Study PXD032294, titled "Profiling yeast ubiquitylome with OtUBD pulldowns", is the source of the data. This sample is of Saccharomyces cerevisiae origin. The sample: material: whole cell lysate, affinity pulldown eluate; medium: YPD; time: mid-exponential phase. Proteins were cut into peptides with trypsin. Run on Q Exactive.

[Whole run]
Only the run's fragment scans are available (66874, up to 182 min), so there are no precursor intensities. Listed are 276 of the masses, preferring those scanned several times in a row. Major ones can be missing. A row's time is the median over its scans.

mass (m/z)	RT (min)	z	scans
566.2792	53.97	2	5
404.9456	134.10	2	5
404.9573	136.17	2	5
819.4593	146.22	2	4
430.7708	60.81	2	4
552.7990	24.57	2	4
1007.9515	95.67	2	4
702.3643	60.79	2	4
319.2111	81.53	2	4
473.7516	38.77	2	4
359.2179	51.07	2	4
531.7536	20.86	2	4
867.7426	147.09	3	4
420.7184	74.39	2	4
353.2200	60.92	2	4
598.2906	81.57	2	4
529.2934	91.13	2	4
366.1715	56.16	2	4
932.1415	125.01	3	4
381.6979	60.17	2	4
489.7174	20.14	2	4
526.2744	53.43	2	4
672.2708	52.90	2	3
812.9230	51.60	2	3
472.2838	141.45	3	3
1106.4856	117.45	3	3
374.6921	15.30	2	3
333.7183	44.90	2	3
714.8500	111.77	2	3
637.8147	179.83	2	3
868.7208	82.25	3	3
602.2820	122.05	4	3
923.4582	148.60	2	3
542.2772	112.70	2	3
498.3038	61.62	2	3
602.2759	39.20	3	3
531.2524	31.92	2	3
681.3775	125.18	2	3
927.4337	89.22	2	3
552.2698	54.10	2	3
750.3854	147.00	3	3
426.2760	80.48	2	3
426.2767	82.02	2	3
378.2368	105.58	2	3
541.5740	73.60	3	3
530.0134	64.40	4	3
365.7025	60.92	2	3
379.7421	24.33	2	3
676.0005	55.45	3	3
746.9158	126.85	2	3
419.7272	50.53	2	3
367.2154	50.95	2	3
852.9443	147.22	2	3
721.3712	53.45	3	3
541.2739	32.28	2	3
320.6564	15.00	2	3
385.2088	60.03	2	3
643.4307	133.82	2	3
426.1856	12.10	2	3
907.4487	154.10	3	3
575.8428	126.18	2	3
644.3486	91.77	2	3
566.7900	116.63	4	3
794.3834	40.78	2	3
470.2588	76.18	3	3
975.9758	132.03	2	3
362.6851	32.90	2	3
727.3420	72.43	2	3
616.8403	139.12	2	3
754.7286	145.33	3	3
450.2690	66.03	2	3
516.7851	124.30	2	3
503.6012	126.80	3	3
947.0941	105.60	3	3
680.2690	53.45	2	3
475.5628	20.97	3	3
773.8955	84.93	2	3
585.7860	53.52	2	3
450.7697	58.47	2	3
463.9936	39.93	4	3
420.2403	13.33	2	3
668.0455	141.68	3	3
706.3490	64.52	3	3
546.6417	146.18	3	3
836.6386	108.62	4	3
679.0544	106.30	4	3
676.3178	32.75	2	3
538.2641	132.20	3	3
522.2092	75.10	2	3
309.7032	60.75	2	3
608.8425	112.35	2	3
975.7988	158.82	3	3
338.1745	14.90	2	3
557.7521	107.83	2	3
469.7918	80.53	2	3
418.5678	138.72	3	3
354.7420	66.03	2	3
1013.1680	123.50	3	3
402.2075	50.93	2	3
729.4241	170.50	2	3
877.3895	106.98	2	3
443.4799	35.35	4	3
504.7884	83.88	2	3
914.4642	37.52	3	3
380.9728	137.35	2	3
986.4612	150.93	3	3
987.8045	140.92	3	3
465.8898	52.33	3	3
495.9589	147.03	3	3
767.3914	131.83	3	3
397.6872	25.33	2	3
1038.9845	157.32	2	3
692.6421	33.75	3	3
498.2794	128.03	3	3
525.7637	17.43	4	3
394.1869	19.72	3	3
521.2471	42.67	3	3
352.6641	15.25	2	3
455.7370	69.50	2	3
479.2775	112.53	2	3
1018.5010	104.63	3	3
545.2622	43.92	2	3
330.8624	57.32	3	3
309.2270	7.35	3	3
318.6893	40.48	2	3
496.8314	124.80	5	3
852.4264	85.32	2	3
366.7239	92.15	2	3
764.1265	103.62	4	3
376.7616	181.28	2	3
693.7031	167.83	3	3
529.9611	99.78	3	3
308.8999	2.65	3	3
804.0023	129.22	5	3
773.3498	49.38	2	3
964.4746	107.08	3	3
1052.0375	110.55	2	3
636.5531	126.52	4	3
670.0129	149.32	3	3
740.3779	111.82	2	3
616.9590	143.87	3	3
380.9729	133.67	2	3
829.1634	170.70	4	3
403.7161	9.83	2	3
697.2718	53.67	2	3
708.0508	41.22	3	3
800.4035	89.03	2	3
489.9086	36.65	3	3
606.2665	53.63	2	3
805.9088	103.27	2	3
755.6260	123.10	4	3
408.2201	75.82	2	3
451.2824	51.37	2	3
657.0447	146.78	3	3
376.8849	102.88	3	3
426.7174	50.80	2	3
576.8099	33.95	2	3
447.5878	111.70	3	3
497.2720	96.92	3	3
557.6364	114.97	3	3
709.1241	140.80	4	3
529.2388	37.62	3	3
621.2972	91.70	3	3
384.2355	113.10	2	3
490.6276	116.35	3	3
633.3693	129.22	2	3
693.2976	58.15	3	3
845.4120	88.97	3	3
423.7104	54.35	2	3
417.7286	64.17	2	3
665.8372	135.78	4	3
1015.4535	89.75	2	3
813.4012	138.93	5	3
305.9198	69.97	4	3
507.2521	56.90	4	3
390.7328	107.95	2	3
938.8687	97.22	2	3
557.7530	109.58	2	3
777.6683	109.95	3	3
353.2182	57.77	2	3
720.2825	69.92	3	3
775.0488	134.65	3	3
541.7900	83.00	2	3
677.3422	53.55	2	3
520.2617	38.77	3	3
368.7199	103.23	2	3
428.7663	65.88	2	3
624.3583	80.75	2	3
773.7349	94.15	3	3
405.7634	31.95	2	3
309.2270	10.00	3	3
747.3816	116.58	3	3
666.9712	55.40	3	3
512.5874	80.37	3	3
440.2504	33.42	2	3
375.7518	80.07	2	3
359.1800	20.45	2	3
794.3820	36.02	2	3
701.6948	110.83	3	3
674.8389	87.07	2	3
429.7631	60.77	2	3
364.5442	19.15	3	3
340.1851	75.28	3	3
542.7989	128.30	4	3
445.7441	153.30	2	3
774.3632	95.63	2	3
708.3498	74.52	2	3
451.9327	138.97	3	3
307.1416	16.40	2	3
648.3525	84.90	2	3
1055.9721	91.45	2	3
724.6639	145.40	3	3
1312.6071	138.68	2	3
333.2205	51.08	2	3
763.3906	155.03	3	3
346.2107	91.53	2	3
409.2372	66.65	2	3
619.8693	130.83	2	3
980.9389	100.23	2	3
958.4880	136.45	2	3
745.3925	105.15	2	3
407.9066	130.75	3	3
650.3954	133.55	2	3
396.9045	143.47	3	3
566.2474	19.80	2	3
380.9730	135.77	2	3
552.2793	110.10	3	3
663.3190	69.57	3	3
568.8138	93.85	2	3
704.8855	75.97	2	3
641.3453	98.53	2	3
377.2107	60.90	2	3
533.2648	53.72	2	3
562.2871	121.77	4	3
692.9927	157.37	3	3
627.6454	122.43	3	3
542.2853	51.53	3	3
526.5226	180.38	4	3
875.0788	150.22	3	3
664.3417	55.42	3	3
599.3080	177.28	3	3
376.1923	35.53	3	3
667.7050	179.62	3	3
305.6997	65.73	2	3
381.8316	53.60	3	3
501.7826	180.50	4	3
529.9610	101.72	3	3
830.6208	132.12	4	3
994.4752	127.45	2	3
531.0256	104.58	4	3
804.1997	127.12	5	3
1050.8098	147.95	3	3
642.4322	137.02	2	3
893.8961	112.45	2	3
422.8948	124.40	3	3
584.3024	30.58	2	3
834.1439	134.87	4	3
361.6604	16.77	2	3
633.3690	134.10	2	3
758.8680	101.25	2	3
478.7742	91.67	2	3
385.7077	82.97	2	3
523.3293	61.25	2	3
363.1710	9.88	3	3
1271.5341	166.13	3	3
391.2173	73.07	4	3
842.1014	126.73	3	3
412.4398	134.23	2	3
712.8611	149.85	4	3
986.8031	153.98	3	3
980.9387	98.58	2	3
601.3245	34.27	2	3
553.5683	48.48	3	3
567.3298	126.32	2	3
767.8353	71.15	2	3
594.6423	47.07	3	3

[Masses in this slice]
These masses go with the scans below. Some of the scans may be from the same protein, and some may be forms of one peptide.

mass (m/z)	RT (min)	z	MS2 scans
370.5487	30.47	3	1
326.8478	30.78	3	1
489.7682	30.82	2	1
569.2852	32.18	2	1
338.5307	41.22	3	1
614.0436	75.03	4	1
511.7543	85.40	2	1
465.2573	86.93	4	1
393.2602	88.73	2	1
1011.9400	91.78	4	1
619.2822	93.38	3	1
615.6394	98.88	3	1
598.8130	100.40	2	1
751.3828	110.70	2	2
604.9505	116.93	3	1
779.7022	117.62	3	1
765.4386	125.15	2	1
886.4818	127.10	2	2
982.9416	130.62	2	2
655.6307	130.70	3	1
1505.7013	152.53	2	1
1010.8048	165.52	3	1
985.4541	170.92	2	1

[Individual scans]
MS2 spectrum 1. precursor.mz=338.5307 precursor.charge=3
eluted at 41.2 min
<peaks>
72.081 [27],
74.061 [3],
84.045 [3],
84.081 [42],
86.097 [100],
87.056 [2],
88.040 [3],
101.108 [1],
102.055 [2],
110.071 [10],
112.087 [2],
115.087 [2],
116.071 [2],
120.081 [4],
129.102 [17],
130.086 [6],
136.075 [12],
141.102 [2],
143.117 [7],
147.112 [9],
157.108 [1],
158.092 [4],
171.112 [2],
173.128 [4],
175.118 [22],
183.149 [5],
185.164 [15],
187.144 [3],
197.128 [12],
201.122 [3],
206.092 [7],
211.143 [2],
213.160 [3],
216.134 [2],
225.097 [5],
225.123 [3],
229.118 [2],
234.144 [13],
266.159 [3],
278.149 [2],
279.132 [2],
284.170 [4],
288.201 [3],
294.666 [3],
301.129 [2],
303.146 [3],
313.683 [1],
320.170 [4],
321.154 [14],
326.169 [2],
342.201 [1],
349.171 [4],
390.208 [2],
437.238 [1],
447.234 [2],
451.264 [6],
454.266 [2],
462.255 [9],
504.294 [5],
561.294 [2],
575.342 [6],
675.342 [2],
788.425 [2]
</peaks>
Best candidate: KPLDLYHK
Match probability: 99%
Assignments:
| m/z | ion |
|---|---|
| 74.061 | y1++ |
| 84.081 | Imm-K-NH3 |
| 86.097 | Imm-L/I |
| 88.040 | Imm-D |
| 101.108 | a1 |
| 110.071 | Imm-H |
| 129.102 | y1-H2O |
| 130.086 | y1-NH3 |
| 136.075 | Imm-Y |
| 147.112 | y1 |
| 266.159 | y2-H2O |
| 284.170 | y2 |
| 326.169 | PLD internal |
| 342.201 | LDL internal |
| 437.238 | b4-NH3 |
| 447.234 | y3 |
| 454.266 | b4 |
| 675.342 | y5 |
| 788.425 | y6 |

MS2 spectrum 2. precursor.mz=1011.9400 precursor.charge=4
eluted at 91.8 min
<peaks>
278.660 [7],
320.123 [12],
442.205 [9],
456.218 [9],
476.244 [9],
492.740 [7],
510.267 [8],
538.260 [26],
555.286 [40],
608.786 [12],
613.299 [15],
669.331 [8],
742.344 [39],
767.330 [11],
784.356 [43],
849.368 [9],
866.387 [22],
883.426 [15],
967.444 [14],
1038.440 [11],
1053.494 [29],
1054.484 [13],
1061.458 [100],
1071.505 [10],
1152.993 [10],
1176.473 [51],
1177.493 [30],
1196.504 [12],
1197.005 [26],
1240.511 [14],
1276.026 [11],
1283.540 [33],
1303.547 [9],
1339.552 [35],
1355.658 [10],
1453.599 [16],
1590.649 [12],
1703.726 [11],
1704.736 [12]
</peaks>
Best candidate: LNNNVNDVTSYSSASSSTENAADLHNYN(+0.98)GFDEHTEAR
Match probability: 98%
Assignments:
| m/z | ion |
|---|---|
| 320.123 | N(+0.98)GF internal |
| 442.205 | NNNV internal |
| 456.218 | b4 |
| 476.244 | y4 |
| 538.260 | b5-NH3 |
| 555.286 | b5 |
| 613.299 | y5 |
| 669.331 | b6 |
| 742.344 | y6 |
| 767.330 | b7-NH3 |
| 784.356 | b7 |
| 866.387 | b8-NH3 |
| 883.426 | b8 |
| 967.444 | b9-NH3 |
| 1053.494 | b10-H2O |
| 1054.484 | b10-NH3 |
| 1061.458 | y9 |
| 1071.505 | b10 |
| 1152.993 | y20++ |
| 1176.473 | y10 |
| 1196.504 | y21++ |
| 1197.005 | y21++ iso1 |
| 1283.540 | y23++ |
| 1339.552 | y11 |
| 1453.599 | y12 |
| 1590.649 | y13 |
| 1703.726 | y14 |
| 1704.736 | y14 iso1 |

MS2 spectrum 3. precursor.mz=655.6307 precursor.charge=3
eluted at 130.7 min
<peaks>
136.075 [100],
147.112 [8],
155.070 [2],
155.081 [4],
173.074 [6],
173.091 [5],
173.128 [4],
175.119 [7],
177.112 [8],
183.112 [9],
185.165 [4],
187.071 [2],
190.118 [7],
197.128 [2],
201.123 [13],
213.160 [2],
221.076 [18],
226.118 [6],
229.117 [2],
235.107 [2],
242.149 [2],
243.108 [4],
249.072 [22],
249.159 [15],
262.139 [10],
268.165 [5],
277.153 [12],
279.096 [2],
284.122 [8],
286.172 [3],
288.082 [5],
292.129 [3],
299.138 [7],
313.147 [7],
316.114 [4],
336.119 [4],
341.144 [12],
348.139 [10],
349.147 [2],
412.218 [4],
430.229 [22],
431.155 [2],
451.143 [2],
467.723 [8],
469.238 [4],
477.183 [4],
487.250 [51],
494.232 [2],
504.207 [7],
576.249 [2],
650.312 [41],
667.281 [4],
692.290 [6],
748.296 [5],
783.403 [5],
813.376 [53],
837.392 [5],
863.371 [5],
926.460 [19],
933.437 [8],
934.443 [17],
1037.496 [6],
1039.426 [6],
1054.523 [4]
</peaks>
Best candidate: VC(+45.99)VLDDGYQIYYGPADK
Match probability: 99%
Assignments:
| m/z | ion |
|---|---|
| 136.075 | Imm-Y |
| 147.112 | y1 |
| 155.081 | GP internal |
| 185.165 | VL-CO internal |
| 187.071 | AD internal |
| 201.123 | LD-CO internal |
| 213.160 | VL internal |
| 221.076 | a2 |
| 226.118 | GPA internal |
| 229.117 | LD internal |
| 242.149 | QI internal |
| 249.072 | b2 |
| 249.159 | IY-CO internal |
| 262.139 | y2 |
| 277.153 | IY internal |
| 284.122 | PAD internal |
| 288.082 | DDG internal |
| 292.129 | YQ internal |
| 336.119 | DGY internal |
| 341.144 | GPAD internal |
| 348.139 | b3 |
| 349.147 | GYQ internal |
| 412.218 | y4-H2O |
| 430.229 | y4 |
| 451.143 | DDGY internal |
| 469.238 | y5-H2O |
| 477.183 | C(+45.99)VLD internal |
| 487.250 | y5 |
| 576.249 | b5 |
| 650.312 | y6 |
| 748.296 | b7 |
| 813.376 | y7 |
| 926.460 | y8 |
| 1037.496 | y9-NH3 |
| 1039.426 | b9 |
| 1054.523 | y9 |

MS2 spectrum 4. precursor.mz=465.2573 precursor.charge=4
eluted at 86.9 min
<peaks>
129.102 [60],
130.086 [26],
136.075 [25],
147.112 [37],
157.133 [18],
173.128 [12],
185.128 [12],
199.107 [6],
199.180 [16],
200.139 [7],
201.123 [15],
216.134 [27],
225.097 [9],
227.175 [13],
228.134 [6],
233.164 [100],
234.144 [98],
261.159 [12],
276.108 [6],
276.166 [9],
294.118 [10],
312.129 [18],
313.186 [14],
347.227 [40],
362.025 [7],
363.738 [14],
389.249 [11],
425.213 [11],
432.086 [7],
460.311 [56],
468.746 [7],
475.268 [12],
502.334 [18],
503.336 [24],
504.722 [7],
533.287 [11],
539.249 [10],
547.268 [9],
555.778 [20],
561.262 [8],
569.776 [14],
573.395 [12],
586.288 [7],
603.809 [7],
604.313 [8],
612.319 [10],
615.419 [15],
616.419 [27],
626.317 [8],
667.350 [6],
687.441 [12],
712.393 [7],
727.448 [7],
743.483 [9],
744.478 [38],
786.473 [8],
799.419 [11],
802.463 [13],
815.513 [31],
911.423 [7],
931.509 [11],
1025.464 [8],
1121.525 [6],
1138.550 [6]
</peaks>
Best candidate: FLSSHLNKEDNILISK
Match probability: 99%
Assignments:
| m/z | ion |
|---|---|
| 129.102 | y1-H2O |
| 130.086 | y1-NH3 |
| 147.112 | y1 |
| 173.128 | LS-CO internal |
| 199.180 | IL-CO internal |
| 200.139 | LN-CO internal |
| 201.123 | LS internal |
| 216.134 | y2-H2O |
| 225.097 | SH internal |
| 227.175 | IL internal |
| 228.134 | LN internal |
| 233.164 | a2 |
| 234.144 | y2 |
| 261.159 | b2 |
| 294.118 | SSH-H2O internal |
| 312.129 | SSH internal |
| 347.227 | y3 |
| 425.213 | LSSH internal |
| 460.311 | y4 |
| 475.268 | y12+++ |
| 533.287 | y14+++ |
| 573.395 | y5 |
| 586.288 | b10++ |
| 667.350 | b6-H2O |
| 687.441 | y6 |
| 712.393 | y12++ |
| 802.463 | y7 |
| 931.509 | y8 |

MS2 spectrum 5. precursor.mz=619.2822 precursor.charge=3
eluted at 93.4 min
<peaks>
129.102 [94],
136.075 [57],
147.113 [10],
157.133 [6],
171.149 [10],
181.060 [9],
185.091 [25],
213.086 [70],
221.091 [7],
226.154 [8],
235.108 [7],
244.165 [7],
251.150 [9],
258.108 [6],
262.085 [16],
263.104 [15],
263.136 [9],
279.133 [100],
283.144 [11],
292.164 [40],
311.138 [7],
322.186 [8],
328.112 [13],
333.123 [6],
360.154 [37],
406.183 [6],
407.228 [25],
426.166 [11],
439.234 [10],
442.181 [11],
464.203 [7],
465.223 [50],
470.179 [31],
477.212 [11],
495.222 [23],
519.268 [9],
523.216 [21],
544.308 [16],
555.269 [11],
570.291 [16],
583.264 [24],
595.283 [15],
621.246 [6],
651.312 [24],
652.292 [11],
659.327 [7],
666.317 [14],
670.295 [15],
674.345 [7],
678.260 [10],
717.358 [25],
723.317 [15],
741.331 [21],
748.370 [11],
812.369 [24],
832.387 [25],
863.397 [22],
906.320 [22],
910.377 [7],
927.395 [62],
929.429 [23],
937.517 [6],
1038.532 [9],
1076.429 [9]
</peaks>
Best candidate: NM(+15.99)AHLSAADPDFYKPY
Match probability: 99%
Assignments:
| m/z | ion |
|---|---|
| 136.075 | Imm-Y |
| 185.091 | DP-CO internal |
| 213.086 | DP internal |
| 226.154 | KP internal |
| 235.108 | DF-CO internal |
| 251.150 | HL internal |
| 258.108 | AAD internal |
| 262.085 | b2 |
| 263.104 | DF internal |
| 279.133 | y2 |
| 283.144 | FY-CO internal |
| 292.164 | YK internal |
| 311.138 | FY internal |
| 322.186 | AHL internal |
| 328.112 | DPD internal |
| 333.123 | b3 |
| 360.154 | PDF internal |
| 406.183 | b4-CH4SO |
| 407.228 | y3 |
| 426.166 | DFY internal |
| 439.234 | FYK internal |
| 464.203 | b9++ |
| 465.223 | y7++ |
| 470.179 | b4 |
| 519.268 | b5-CH4SO |
| 523.216 | PDFY internal |
| 555.269 | a5 |
| 570.291 | y4 |
| 583.264 | b5 |
| 651.312 | PDFYK internal |
| 670.295 | b6 |
| 717.358 | y5 |
| 723.317 | b7-H2O |
| 741.331 | b7 |
| 748.370 | b8-CH4SO |
| 812.369 | b8 |
| 832.387 | y6 |
| 863.397 | b9-CH4SO |
| 910.377 | b9-NH3 |
| 927.395 | b9 |
| 929.429 | y7 |

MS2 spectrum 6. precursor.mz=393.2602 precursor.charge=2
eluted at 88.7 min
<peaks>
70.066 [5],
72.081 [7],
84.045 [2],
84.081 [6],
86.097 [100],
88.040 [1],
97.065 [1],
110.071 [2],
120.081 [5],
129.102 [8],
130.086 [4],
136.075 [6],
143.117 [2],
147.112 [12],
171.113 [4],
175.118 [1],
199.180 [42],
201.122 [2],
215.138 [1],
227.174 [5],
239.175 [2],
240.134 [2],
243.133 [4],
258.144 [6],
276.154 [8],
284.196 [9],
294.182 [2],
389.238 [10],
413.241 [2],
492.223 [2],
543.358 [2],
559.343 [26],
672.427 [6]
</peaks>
Best candidate: LIGILEK
Match probability: 99%
Assignments:
| m/z | ion |
|---|---|
| 84.045 | Imm-E-H2O |
| 84.081 | Imm-K-NH3 |
| 86.097 | Imm-L/I |
| 129.102 | y1-H2O |
| 130.086 | y1-NH3 |
| 143.117 | IG-CO internal |
| 147.112 | y1 |
| 171.113 | IG internal |
| 199.180 | a2 |
| 215.138 | LE-CO internal |
| 227.174 | b2 |
| 243.133 | LE internal |
| 258.144 | y2-H2O |
| 276.154 | y2 |
| 284.196 | b3 |
| 389.238 | y3 |
| 413.241 | GILE internal |
| 559.343 | y5 |
| 672.427 | y6 |

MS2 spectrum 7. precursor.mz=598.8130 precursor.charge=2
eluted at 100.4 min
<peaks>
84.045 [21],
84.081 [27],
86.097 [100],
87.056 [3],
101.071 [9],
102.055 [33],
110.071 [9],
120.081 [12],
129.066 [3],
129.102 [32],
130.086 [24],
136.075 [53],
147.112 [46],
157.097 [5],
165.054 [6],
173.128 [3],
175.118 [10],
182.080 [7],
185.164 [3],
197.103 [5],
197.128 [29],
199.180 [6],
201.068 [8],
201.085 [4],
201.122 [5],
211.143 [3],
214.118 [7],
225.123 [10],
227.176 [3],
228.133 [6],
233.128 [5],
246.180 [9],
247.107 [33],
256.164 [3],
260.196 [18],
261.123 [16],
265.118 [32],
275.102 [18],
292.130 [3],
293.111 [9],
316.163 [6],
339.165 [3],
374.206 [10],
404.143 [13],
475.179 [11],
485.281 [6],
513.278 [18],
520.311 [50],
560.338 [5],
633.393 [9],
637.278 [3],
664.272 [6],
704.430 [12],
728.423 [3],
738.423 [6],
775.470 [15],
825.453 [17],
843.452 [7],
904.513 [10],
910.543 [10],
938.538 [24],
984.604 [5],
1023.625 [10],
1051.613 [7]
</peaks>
Best candidate: EYEAALPYIK
Match probability: 99%
Assignments:
| m/z | ion |
|---|---|
| 84.045 | Imm-E-H2O |
| 84.081 | Imm-K-NH3 |
| 86.097 | Imm-L/I |
| 102.055 | a1 |
| 129.102 | y1-H2O |
| 130.086 | y1-NH3 |
| 136.075 | Imm-Y |
| 147.112 | y1 |
| 201.085 | EA internal |
| 211.143 | LP internal |
| 233.128 | PY-CO internal |
| 256.164 | AAL internal |
| 260.196 | y2 |
| 261.123 | PY internal |
| 265.118 | a2 |
| 275.102 | b2-H2O |
| 293.111 | b2 |
| 374.206 | LPY internal |
| 404.143 | b3-H2O |
| 475.179 | b4-H2O |
| 520.311 | y4 |
| 633.393 | y5 |
| 704.430 | y6 |
| 775.470 | y7 |
| 904.513 | y8 |

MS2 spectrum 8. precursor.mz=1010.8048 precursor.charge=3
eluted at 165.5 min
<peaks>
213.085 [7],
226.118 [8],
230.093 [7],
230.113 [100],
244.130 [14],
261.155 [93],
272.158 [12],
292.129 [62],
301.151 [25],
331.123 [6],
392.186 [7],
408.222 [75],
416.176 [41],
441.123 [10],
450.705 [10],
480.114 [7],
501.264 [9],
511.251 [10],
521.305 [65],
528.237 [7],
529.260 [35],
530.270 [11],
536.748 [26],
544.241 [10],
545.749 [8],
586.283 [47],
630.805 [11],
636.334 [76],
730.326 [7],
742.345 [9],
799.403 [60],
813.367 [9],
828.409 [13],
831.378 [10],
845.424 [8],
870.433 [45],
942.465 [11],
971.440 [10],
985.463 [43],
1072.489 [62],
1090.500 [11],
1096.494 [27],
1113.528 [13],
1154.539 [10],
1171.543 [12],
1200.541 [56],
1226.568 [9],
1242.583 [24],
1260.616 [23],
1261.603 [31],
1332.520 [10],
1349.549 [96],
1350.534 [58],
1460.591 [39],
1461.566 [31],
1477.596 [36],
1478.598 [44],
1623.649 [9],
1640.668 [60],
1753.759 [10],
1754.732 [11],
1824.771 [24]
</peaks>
Best candidate: TQADISNTSATVAIYQC(+45.99)SQQAYDLFDK isolated at M+3
Match probability: 85%
Competing matches: something unlisted (prob. 15%)
Assignments:
| m/z | ion |
|---|---|
| 213.085 | b2-NH3 |
| 230.113 | b2 |
| 244.130 | y2-H2O |
| 272.158 | ATV internal |
| 301.151 | b3 |
| 392.186 | y3-NH3 |
| 416.176 | b4 |
| 441.123 | YQC(+45.99) internal |
| 501.264 | a5 |
| 511.251 | b5-H2O |
| 529.260 | b5 |
| 730.326 | b7 |
| 813.367 | b8-H2O |
| 831.378 | b8 |
| 971.440 | b10-H2O |
| 1072.489 | b11-H2O |
| 1090.500 | b11 |
| 1171.543 | b12-H2O |
| 1242.583 | b13-H2O |
| 1260.616 | b13 |

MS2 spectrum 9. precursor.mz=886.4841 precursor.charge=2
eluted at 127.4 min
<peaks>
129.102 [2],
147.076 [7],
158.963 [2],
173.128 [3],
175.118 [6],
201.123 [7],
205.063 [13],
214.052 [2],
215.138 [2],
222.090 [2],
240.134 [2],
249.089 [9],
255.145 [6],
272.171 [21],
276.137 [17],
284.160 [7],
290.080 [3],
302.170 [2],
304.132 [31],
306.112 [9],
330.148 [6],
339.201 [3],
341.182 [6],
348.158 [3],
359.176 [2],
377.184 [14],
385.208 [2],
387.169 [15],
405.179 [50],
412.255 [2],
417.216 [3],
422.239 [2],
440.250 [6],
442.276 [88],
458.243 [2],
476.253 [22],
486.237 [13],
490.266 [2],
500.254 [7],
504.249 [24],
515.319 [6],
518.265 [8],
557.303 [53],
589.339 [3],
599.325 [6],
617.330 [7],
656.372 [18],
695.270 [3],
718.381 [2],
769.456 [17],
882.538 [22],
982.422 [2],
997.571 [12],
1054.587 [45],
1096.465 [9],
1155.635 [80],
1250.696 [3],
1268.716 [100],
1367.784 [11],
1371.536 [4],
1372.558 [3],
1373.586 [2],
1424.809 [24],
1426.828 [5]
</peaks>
Best candidate: VTM(+15.99)GVITGDILVDGIPR
Match probability: 99%
Assignments:
| m/z | ion |
|---|---|
| 173.128 | a2 |
| 175.118 | y1 |
| 201.123 | b2 |
| 205.063 | M(+15.99)G internal |
| 215.138 | IT internal |
| 249.089 | TM(+15.99) internal |
| 255.145 | y2-NH3 |
| 272.171 | y2 |
| 284.160 | b3-CH4SO |
| 304.132 | M(+15.99)GV internal |
| 306.112 | TM(+15.99)G internal |
| 330.148 | b3-H2O |
| 341.182 | b4-CH4SO |
| 348.158 | b3 |
| 377.184 | a4 |
| 385.208 | LVDG internal |
| 387.169 | b4-H2O |
| 405.179 | b4 |
| 417.216 | M(+15.99)GVI internal |
| 440.250 | b5-CH4SO |
| 442.276 | y4 |
| 476.253 | a5 |
| 486.237 | b5-H2O |
| 504.249 | b5 |
| 557.303 | y5 |
| 589.339 | a6 |
| 599.325 | b6-H2O |
| 617.330 | b6 |
| 656.372 | y6 |
| 718.381 | b7 |
| 769.456 | y7 |
| 882.538 | y8 |
| 997.571 | y9 |
| 1054.587 | y10 |
| 1155.635 | y11 |
| 1268.716 | y12 |
| 1367.784 | y13 |
| 1424.809 | y14 |

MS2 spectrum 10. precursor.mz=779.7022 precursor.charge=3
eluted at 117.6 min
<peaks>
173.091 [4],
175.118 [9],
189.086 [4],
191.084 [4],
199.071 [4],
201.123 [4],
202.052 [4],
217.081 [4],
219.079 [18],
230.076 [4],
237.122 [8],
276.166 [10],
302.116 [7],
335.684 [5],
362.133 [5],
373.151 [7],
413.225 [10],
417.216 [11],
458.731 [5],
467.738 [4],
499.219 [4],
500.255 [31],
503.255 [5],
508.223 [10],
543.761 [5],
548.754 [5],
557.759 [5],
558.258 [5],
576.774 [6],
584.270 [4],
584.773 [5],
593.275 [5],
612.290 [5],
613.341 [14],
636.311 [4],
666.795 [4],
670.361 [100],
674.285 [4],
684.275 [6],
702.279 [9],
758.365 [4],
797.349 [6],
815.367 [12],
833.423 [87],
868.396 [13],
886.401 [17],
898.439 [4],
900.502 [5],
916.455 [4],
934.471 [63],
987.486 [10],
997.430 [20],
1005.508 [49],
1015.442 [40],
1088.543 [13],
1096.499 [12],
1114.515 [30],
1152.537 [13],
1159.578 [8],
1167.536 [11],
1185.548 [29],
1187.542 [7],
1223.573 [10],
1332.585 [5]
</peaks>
Best candidate: ESYANHLAEVAM(+15.99)ATYGLSHTR
Match probability: 99%
Assignments:
| m/z | ion |
|---|---|
| 173.091 | AT internal |
| 175.118 | y1 |
| 189.086 | a2 |
| 191.084 | AM(+15.99)-CO internal |
| 199.071 | b2-H2O |
| 201.123 | LS internal |
| 217.081 | b2 |
| 219.079 | AM(+15.99) internal |
| 276.166 | y2 |
| 335.684 | y6++ |
| 362.133 | b3-H2O |
| 413.225 | y3 |
| 417.216 | y7++ |
| 458.731 | y8-H2O++ |
| 467.738 | y8++ |
| 499.219 | b9-H2O++ |
| 500.255 | y4 |
| 503.255 | y9++ |
| 508.223 | b9++ |
| 548.754 | b10-H2O++ |
| 557.759 | b10++ |
| 558.258 | b10++ iso1 |
| 576.774 | y10++ |
| 584.270 | b11-H2O++ |
| 584.773 | b11-H2O++ iso1 |
| 593.275 | b11++ |
| 612.290 | y11++ |
| 613.341 | y5 |
| 666.795 | b12++ |
| 670.361 | y6 |
| 674.285 | a6 |
| 684.275 | b6-H2O |
| 702.279 | b6 |
| 758.365 | p-CH4SO+++ |
| 797.349 | b7-H2O |
| 815.367 | b7 |
| 833.423 | y7 |
| 868.396 | b8-H2O |
| 886.401 | b8 |
| 916.455 | y8-H2O |
| 934.471 | y8 |
| 987.486 | y9-H2O |
| 997.430 | b9-H2O |
| 1005.508 | y9 |
| 1015.442 | b9 |
| 1088.543 | y10-CH4SO |
| 1096.499 | b10-H2O |
| 1114.515 | b10 |
| 1152.537 | y10 |
| 1159.578 | y11-CH4SO |
| 1167.536 | b11-H2O |
| 1185.548 | b11 |
| 1223.573 | y11 |
| 1332.585 | b12 |

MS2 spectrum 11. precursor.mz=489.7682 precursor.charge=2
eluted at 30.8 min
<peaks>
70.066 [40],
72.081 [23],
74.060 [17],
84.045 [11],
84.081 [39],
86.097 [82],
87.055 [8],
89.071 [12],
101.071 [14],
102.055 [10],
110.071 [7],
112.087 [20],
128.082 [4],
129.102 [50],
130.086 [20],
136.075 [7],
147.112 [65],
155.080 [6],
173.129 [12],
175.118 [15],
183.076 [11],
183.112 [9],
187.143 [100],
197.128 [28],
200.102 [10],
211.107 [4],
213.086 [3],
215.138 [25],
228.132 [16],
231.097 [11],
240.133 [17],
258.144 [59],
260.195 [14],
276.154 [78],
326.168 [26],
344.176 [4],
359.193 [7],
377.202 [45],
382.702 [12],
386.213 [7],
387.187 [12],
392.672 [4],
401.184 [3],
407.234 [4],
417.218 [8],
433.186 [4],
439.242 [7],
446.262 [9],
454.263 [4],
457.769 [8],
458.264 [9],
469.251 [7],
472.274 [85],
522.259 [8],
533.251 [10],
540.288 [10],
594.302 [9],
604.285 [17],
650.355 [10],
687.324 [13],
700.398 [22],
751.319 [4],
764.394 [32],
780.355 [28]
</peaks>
Best candidate: TLNKDM(+15.99)LK
Match probability: 99%
Assignments:
| m/z | ion |
|---|---|
| 74.060 | a1 |
| 84.081 | Imm-K-NH3 |
| 86.097 | Imm-L/I |
| 87.055 | Imm-N |
| 129.102 | y1-H2O |
| 130.086 | y1-NH3 |
| 147.112 | y1 |
| 187.143 | a2 |
| 197.128 | b2-H2O |
| 215.138 | b2 |
| 260.195 | y2 |
| 382.702 | y6++ |
| 407.234 | y3 |
| 439.242 | y7++ |
| 457.769 | p-CH4SO++ |
| 522.259 | y4 |
| 650.355 | y5 |
| 700.398 | y6-CH4SO |
| 764.394 | y6 |

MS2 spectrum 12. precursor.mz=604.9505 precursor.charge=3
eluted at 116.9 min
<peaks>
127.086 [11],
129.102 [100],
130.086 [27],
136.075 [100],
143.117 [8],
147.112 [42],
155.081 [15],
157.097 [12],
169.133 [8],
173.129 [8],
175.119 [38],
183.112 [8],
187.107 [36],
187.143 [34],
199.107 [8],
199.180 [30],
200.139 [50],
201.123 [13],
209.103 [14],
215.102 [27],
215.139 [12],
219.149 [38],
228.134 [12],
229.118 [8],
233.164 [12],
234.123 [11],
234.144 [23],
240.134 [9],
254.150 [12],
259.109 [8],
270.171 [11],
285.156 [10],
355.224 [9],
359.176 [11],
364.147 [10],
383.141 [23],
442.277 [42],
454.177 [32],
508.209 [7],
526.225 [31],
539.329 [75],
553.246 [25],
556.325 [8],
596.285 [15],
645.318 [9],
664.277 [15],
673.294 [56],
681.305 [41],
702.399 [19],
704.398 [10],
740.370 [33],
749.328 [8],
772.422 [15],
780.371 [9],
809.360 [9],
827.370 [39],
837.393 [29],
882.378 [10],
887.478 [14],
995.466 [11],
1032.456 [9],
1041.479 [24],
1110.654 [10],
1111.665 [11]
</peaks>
Best candidate: AHTSEFPGFGVQVAC(+45.99)SK isolated at M+2
Match probability: 99%
Assignments:
| m/z | ion |
|---|---|
| 129.102 | y1-H2O |
| 130.086 | y1-NH3 |
| 147.112 | y1 |
| 209.103 | b2 |
| 234.144 | y2 |
| 285.156 | GVQ internal |
| 364.147 | SEF internal |
| 383.141 | y3 |
| 454.177 | y4 |
| 508.209 | b5-H2O |
| 526.225 | b5 |
| 553.246 | y5 |
| 664.277 | y6-NH3 |
| 673.294 | b6 |
| 681.305 | y6 |
| 780.371 | y7 |
| 809.360 | b8-H2O |
| 827.370 | b8 |
| 837.393 | y8 |
| 1041.479 | y10 |

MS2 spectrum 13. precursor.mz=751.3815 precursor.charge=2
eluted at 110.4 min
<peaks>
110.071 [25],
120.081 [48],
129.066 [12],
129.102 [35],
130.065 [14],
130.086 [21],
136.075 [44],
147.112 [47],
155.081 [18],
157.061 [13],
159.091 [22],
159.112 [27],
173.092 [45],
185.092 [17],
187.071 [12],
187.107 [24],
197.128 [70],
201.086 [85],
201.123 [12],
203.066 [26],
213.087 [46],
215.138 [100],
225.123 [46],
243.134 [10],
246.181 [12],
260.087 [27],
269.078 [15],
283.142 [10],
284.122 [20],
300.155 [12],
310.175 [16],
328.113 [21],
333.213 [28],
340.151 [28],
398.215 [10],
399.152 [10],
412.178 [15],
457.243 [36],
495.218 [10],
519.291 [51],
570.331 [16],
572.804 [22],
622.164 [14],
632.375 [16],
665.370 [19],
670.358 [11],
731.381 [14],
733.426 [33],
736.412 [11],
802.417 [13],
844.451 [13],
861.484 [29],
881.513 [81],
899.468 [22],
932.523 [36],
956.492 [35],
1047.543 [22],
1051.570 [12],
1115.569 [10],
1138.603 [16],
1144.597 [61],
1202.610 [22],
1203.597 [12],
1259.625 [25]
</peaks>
Best candidate: EIDPDAQTIWSVK
Match probability: 99%
Assignments:
| m/z | ion |
|---|---|
| 129.102 | y1-H2O |
| 130.086 | y1-NH3 |
| 147.112 | y1 |
| 159.091 | Imm-W |
| 215.138 | a2 |
| 225.123 | b2-H2O |
| 243.134 | b2 |
| 246.181 | y2 |
| 284.122 | PDA internal |
| 328.113 | DPD internal |
| 333.213 | y3 |
| 340.151 | b3-H2O |
| 399.152 | DPDA internal |
| 519.291 | y4 |
| 572.804 | y10++ |
| 632.375 | y5 |
| 733.426 | y6 |
| 844.451 | y7-NH3 |
| 861.484 | y7 |
| 932.523 | y8 |
| 1047.543 | y9 |
| 1144.597 | y10 |
| 1259.625 | y11 |

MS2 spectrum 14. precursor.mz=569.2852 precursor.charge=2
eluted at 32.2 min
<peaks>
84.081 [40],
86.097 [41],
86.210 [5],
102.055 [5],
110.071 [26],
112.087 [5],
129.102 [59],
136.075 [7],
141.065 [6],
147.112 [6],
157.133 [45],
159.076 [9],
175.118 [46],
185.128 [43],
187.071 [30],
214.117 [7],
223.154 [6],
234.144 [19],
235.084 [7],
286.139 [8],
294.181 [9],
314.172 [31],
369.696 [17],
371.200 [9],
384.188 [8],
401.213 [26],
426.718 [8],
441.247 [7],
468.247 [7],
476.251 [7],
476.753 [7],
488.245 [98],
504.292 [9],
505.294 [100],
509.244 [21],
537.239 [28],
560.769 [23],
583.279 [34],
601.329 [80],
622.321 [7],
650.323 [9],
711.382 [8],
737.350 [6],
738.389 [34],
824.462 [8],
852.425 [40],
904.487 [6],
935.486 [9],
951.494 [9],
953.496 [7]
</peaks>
Best candidate: GEVNHISPER
Match probability: 99%
Assignments:
| m/z | ion |
|---|---|
| 86.097 | Imm-L/I |
| 102.055 | Imm-E |
| 110.071 | Imm-H |
| 112.087 | Imm-R-NH3 |
| 159.076 | a2 |
| 175.118 | y1 |
| 187.071 | b2 |
| 214.117 | VN internal |
| 286.139 | b3 |
| 369.696 | y6++ |
| 384.188 | y3-NH3 |
| 401.213 | y3 |
| 426.718 | y7++ |
| 476.251 | y8++ |
| 476.753 | y8++ iso1 |
| 488.245 | y4 |
| 509.244 | a5 |
| 537.239 | b5 |
| 560.769 | p-NH3++ |
| 601.329 | y5 |
| 650.323 | b6 |
| 737.350 | b7 |
| 738.389 | y6 |
| 852.425 | y7 |
| 951.494 | y8 |

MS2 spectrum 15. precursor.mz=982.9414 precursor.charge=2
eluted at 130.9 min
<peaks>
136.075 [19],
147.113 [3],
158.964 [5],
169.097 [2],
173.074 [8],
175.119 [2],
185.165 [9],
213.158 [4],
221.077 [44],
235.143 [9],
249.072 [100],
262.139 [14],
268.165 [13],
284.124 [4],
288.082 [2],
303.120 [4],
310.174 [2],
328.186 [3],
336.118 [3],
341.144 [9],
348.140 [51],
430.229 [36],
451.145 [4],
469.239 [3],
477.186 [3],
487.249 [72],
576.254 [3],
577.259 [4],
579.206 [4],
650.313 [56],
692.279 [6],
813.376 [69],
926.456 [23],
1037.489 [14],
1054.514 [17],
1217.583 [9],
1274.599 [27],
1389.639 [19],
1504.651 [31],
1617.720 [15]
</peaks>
The same neutral mass as scan 3, in a different charge state and at about the same time. Shared peaks include scan 3's y1, y2, y4, y5, y6, y7, y8 and y9.
Best candidate: VC(+45.99)VLDDGYQIYYGPADK
Match probability: 99%
Assignments:
| m/z | ion |
|---|---|
| 136.075 | Imm-Y |
| 147.113 | y1 |
| 169.097 | PA internal |
| 185.165 | VL-CO internal |
| 213.158 | VL internal |
| 221.077 | a2 |
| 249.072 | b2 |
| 262.139 | y2 |
| 284.124 | PAD internal |
| 288.082 | DDG internal |
| 328.186 | VLD internal |
| 336.118 | DGY internal |
| 341.144 | GPAD internal |
| 348.140 | b3 |
| 430.229 | y4 |
| 451.145 | DDGY internal |
| 469.239 | y5-H2O |
| 487.249 | y5 |
| 576.254 | b5 |
| 650.313 | y6 |
| 813.376 | y7 |
| 926.456 | y8 |
| 1037.489 | y9-NH3 |
| 1054.514 | y9 |
| 1217.583 | y10 |
| 1274.599 | y11 |
| 1389.639 | y12 |
| 1504.651 | y13 |

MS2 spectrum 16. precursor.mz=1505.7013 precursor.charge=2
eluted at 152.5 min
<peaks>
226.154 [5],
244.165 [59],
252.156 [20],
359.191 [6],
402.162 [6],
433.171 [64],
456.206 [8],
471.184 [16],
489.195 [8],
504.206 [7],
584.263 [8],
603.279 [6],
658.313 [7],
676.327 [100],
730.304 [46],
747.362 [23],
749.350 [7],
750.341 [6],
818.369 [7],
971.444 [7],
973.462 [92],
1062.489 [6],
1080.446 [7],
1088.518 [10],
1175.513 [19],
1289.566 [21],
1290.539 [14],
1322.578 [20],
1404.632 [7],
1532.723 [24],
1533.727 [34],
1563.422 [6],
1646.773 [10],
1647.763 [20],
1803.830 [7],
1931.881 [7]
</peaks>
Best candidate: SDAQSIFSSGVEGVNPIFSDPEAPGYDPK
Match probability: 90%
Assignments:
| m/z | ion |
|---|---|
| 226.154 | y2-H2O |
| 244.165 | y2 |
| 359.191 | y3 |
| 402.162 | b4 |
| 433.171 | PGYD internal |
| 471.184 | b5-H2O |
| 489.195 | b5 |
| 584.263 | b6-H2O |
| 658.313 | y6-H2O |
| 676.327 | y6 |
| 747.362 | y7 |
| 749.350 | b7 |
| 818.369 | b8-H2O |
| 973.462 | y9 |
| 1062.489 | b11-NH3 |
| 1175.513 | y11 |
| 1322.578 | y12 |
| 1532.723 | y14 |
| 1533.727 | y14 iso1 |
| 1646.773 | y15 |
| 1931.881 | y18 |

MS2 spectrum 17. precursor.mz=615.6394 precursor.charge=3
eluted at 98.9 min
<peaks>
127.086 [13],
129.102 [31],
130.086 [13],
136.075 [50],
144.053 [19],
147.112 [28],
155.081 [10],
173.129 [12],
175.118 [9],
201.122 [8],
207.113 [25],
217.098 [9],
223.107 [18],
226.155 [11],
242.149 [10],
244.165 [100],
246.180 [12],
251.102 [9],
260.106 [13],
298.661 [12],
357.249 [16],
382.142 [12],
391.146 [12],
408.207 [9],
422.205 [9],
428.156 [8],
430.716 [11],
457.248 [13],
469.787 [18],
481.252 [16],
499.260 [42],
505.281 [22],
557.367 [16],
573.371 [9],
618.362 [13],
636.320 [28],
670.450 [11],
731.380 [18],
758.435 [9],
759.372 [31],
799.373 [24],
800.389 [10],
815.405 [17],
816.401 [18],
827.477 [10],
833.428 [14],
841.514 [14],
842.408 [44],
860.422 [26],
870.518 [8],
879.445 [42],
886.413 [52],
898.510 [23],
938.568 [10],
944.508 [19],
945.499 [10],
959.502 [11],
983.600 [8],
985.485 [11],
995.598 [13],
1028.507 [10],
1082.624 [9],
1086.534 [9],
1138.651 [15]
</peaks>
Best candidate: ARPSSPYTVSYMMQVK
Match probability: 99%
Assignments:
| m/z | ion |
|---|---|
| 129.102 | y1-H2O |
| 130.086 | y1-NH3 |
| 136.075 | Imm-Y |
| 147.112 | y1 |
| 173.129 | TV-CO internal |
| 201.122 | TV internal |
| 223.107 | SY-CO internal |
| 246.180 | y2 |
| 251.102 | SY internal |
| 260.106 | MQ internal |
| 298.661 | b6++ |
| 382.142 | SYM internal |
| 391.146 | MMQ internal |
| 422.205 | b8-NH3++ |
| 430.716 | b8++ |
| 481.252 | b5-H2O |
| 499.260 | b5 |
| 505.281 | y4 |
| 636.320 | y5 |
| 731.380 | a7 |
| 759.372 | b7 |
| 799.373 | y6 |
| 800.389 | y14-H2O++ |
| 842.408 | b8-H2O |
| 860.422 | b8 |
| 886.413 | y7 |
| 959.502 | b9 |
| 985.485 | y8 |
| 1028.507 | b10-H2O |
| 1086.534 | y9 |

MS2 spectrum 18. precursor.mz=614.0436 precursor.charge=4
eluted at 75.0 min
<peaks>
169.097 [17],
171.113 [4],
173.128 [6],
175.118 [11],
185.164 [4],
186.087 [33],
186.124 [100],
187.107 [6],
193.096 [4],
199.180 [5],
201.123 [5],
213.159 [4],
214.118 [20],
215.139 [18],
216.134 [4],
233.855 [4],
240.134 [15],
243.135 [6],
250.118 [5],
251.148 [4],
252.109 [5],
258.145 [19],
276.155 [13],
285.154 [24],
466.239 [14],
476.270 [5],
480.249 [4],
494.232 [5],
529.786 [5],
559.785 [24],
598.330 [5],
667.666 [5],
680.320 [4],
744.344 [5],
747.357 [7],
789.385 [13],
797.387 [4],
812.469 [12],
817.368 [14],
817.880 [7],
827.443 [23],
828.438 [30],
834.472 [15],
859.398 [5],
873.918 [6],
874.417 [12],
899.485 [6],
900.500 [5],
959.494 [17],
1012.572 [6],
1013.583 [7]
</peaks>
Best candidate: NVLENHINNGDDERDIETVEK
Match probability: 90%
Assignments:
| m/z | ion |
|---|---|
| 186.124 | a2 |
| 214.118 | b2 |
| 258.145 | y2-H2O |
| 276.155 | y2 |
| 476.270 | y4 |
| 494.232 | LENH internal |
| 559.785 | y9++ |
| 747.357 | y19+++ |
| 817.368 | y14++ |
| 873.918 | y15++ |
| 874.417 | y15++ iso1 |

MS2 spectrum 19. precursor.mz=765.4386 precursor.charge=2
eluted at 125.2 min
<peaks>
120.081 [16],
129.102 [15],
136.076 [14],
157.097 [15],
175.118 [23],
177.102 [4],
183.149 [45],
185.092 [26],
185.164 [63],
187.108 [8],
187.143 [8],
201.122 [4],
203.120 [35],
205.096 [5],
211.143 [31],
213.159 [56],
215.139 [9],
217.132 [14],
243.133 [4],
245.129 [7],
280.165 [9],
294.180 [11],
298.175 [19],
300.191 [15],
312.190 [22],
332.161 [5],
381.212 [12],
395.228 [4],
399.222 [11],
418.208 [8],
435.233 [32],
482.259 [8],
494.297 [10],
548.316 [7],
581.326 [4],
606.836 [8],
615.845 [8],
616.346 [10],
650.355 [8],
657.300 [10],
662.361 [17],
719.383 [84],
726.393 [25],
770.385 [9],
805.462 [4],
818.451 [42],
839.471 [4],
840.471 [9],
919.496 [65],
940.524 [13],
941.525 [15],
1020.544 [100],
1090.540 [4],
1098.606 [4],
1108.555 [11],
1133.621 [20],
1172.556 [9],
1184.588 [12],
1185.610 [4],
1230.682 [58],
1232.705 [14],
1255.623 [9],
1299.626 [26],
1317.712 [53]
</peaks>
Best candidate: IVSPLTTVGNLPYR
Match probability: 99%
Assignments:
| m/z | ion |
|---|---|
| 129.102 | VG-CO internal |
| 136.076 | Imm-Y |
| 157.097 | VG internal |
| 175.118 | y1 |
| 183.149 | PL-CO internal |
| 185.092 | SP internal |
| 185.164 | a2 |
| 187.108 | VS internal |
| 187.143 | LT-CO internal |
| 201.122 | TV internal |
| 211.143 | PL internal |
| 213.159 | b2 |
| 215.139 | LT internal |
| 280.165 | SPL-H2O internal |
| 294.180 | PLT-H2O internal |
| 298.175 | SPL internal |
| 300.191 | b3 |
| 312.190 | PLT internal |
| 399.222 | SPLT internal |
| 418.208 | y3-NH3 |
| 435.233 | y3 |
| 548.316 | y4 |
| 606.836 | y11-H2O++ |
| 615.845 | y11++ |
| 616.346 | y11++ iso1 |
| 650.355 | y12-H2O++ |
| 662.361 | y5 |
| 719.383 | y6 |
| 818.451 | y7 |
| 919.496 | y8 |
| 1020.544 | y9 |
| 1133.621 | y10 |
| 1230.682 | y11 |
| 1317.712 | y12 |

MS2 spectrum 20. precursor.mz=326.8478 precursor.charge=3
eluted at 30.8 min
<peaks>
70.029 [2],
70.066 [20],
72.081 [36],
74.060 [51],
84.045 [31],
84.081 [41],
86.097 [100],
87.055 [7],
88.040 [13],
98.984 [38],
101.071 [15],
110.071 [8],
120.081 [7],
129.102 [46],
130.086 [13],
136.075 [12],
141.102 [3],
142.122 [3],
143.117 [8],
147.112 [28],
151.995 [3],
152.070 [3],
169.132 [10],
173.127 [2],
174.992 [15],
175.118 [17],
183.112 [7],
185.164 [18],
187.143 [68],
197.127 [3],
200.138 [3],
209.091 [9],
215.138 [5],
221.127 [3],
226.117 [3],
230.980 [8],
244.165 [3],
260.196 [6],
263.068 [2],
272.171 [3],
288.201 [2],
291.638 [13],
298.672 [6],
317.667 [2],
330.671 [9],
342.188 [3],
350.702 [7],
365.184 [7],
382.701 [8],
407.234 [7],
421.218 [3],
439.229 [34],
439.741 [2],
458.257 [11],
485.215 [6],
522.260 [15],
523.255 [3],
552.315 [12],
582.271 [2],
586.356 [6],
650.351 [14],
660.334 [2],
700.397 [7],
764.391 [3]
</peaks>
The same neutral mass as scan 11, in a different charge state and at about the same time. Recurring here: that scan's b2, y1, y2, y3, y4, y5, y6 and y6++.
Best candidate: TLNKDM(+15.99)LK
Match probability: 99%
Assignments:
| m/z | ion |
|---|---|
| 74.060 | y1++ |
| 84.081 | Imm-K-NH3 |
| 86.097 | Imm-L/I |
| 87.055 | Imm-N |
| 88.040 | Imm-D |
| 129.102 | y1-H2O |
| 130.086 | y1-NH3 |
| 147.112 | y1 |
| 187.143 | a2 |
| 197.127 | b2-H2O |
| 215.138 | b2 |
| 260.196 | y2 |
| 350.702 | y6-CH4SO++ |
| 382.701 | y6++ |
| 407.234 | y3 |
| 458.257 | y4-CH4SO |
| 522.260 | y4 |
| 586.356 | y5-CH4SO |
| 650.351 | y5 |
| 700.397 | y6-CH4SO |
| 764.391 | y6 |

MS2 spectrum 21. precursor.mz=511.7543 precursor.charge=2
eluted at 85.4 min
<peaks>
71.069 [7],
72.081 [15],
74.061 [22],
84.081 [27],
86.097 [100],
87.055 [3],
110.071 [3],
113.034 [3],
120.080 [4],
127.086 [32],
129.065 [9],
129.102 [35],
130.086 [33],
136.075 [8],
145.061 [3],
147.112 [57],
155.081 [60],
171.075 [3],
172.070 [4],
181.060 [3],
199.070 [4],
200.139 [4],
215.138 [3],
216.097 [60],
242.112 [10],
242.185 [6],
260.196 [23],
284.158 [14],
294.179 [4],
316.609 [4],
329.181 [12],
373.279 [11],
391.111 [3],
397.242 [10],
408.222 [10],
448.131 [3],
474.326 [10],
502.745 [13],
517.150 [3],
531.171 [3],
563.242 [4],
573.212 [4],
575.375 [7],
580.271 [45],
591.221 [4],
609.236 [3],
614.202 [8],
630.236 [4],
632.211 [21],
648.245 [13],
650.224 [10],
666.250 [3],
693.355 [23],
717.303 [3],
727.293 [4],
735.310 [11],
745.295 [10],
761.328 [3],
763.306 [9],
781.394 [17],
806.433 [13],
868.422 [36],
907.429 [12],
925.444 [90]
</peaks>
Best candidate: PGSGC(+45.99)TTLLK
Match probability: 99%
Assignments:
| m/z | ion |
|---|---|
| 74.061 | Imm-T |
| 84.081 | Imm-K-NH3 |
| 86.097 | Imm-L/I |
| 127.086 | a2 |
| 129.102 | y1-H2O |
| 130.086 | y1-NH3 |
| 145.061 | GS internal |
| 147.112 | y1 |
| 155.081 | b2 |
| 215.138 | TL internal |
| 242.112 | b3 |
| 242.185 | y2-H2O |
| 260.196 | y2 |
| 373.279 | y3 |
| 448.131 | b5 |
| 474.326 | y4 |
| 502.745 | p-H2O++ |
| 531.171 | b6-H2O |
| 575.375 | y5 |
| 632.211 | b7-H2O |
| 650.224 | b7 |
| 735.310 | a8 |
| 745.295 | b8-H2O |
| 763.306 | b8 |
| 781.394 | y7 |
| 868.422 | y8 |
| 907.429 | y9-H2O |
| 925.444 | y9 |

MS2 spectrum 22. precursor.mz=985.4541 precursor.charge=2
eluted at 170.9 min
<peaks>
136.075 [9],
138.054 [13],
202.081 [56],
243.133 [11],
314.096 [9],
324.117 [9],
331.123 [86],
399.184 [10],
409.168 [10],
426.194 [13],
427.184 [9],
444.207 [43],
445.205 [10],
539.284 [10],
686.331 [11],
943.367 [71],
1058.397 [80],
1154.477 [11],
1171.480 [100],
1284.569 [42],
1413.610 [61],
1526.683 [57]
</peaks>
Best candidate: SNEILEIIDSFQQEC(+45.99)R
Match probability: 99%
Assignments:
| m/z | ion |
|---|---|
| 202.081 | b2 |
| 243.133 | EI internal |
| 314.096 | b3-NH3 |
| 324.117 | y2 |
| 331.123 | b3 |
| 426.194 | b4-H2O |
| 427.184 | b4-NH3 |
| 444.207 | b4 |
| 539.284 | b5-H2O |
| 686.331 | b6 |
| 943.367 | y7 |
| 1058.397 | y8 |
| 1171.480 | y9 |
| 1284.569 | y10 |
| 1413.610 | y11 |
| 1526.683 | y12 |

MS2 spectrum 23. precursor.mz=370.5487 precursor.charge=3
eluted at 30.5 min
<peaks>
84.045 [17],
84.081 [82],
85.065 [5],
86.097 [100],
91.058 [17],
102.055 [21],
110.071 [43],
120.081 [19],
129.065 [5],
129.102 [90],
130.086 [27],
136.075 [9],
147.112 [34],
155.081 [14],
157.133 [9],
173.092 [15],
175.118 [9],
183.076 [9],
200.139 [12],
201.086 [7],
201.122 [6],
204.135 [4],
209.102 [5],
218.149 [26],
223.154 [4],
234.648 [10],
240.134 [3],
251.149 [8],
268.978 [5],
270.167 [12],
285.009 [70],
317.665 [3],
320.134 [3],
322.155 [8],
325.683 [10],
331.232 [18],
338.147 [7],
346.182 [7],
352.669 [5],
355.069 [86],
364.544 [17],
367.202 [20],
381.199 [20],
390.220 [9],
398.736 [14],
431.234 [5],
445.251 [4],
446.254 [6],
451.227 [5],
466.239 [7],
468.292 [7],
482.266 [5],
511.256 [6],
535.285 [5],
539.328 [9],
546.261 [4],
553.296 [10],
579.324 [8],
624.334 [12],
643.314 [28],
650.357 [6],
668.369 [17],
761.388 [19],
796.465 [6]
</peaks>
Best candidate: EAIKEAHIAK
Match probability: 99%
Assignments:
| m/z | ion |
|---|---|
| 84.045 | Imm-E-H2O |
| 84.081 | Imm-K-NH3 |
| 86.097 | Imm-L/I |
| 102.055 | a1 |
| 110.071 | Imm-H |
| 129.102 | y1-H2O |
| 130.086 | y1-NH3 |
| 147.112 | y1 |
| 173.092 | a2 |
| 183.076 | b2-H2O |
| 200.139 | y2-H2O |
| 201.086 | b2 |
| 201.122 | y2-NH3 |
| 209.102 | AH internal |
| 218.149 | y2 |
| 223.154 | HI-CO internal |
| 234.648 | y4++ |
| 251.149 | HI internal |
| 270.167 | y5++ |
| 320.134 | EAH-H2O internal |
| 325.683 | y6-H2O++ |
| 331.232 | y3 |
| 338.147 | EAH internal |
| 364.544 | p-H2O+++ |
| 381.199 | b7-H2O++ |
| 390.220 | y7-NH3++ |
| 398.736 | y7++ |
| 451.227 | EAHI internal |
| 466.239 | KEAH internal |
| 468.292 | y4 |
| 482.266 | b9++ |
| 539.328 | y5 |
| 553.296 | b5-H2O |
| 624.334 | b6-H2O |
| 650.357 | y6-H2O |
| 668.369 | y6 |
| 761.388 | b7-H2O |
| 796.465 | y7 |

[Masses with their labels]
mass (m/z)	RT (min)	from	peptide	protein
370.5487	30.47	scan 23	EAIKEAHIAK	PDR5
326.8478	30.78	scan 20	TLNKDM(+15.99)LK	PDR5
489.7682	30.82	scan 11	TLNKDM(+15.99)LK	PDR5
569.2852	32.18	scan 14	GEVNHISPER	DUS3
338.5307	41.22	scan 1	KPLDLYHK	DUS3
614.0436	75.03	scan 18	NVLENHINNGDDERDIETVEK	SKI3
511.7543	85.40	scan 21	PGSGC(+45.99)TTLLK	PDR5 (or a close relative)
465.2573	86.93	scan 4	FLSSHLNKEDNILISK	DUS3
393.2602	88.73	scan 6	LIGILEK	SKI3
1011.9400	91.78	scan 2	LNNNVNDVTSYSSASSSTENAADLHNYN(+0.98)GFDEHTEAR	PDR5
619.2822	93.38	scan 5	NM(+15.99)AHLSAADPDFYKPY	PDR5
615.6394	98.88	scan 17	ARPSSPYTVSYMMQVK	PDR5
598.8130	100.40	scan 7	EYEAALPYIK	SKI3
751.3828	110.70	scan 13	EIDPDAQTIWSVK	DUS3
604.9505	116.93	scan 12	AHTSEFPGFGVQVAC(+45.99)SK isolated at M+2	DUS3
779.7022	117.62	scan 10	ESYANHLAEVAM(+15.99)ATYGLSHTR	PDR5
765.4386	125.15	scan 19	IVSPLTTVGNLPYR	DUS3
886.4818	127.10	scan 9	VTM(+15.99)GVITGDILVDGIPR	PDR5 (or a close relative)
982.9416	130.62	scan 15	VC(+45.99)VLDDGYQIYYGPADK	PDR5
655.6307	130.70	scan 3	VC(+45.99)VLDDGYQIYYGPADK	PDR5
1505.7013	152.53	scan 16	SDAQSIFSSGVEGVNPIFSDPEAPGYDPK	PDR5
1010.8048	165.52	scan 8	TQADISNTSATVAIYQC(+45.99)SQQAYDLFDK isolated at M+3	a variant or close relative of PDR5
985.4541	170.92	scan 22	SNEILEIIDSFQQEC(+45.99)R	DUS3

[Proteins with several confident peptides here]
- Scans 1, 4, 12, 13, 14, 19 and 22: 7 peptides of tRNA-dihydrouridine(47) synthase [NAD(P)(+)] (DUS3, Q06053). These scans cover residues 157-172, 174-196, 210-225, 287-294, 296-309 and 343-359 of its 668 residues.
- Scans 2, 3, 5, 8, 9, 10, 11, 15, 16, 17, 20, 21 and 23: 11 peptides of Pleiotropic ABC efflux transporter of multiple drugs (PDR5, P33302) or of its close relatives.
- Scans 6, 7 and 18: 3 peptides of Superkiller protein 3 (SKI3, P17883). These scans cover residues 440-449, 1097-1117 and 1162-1168 of its 1432 residues.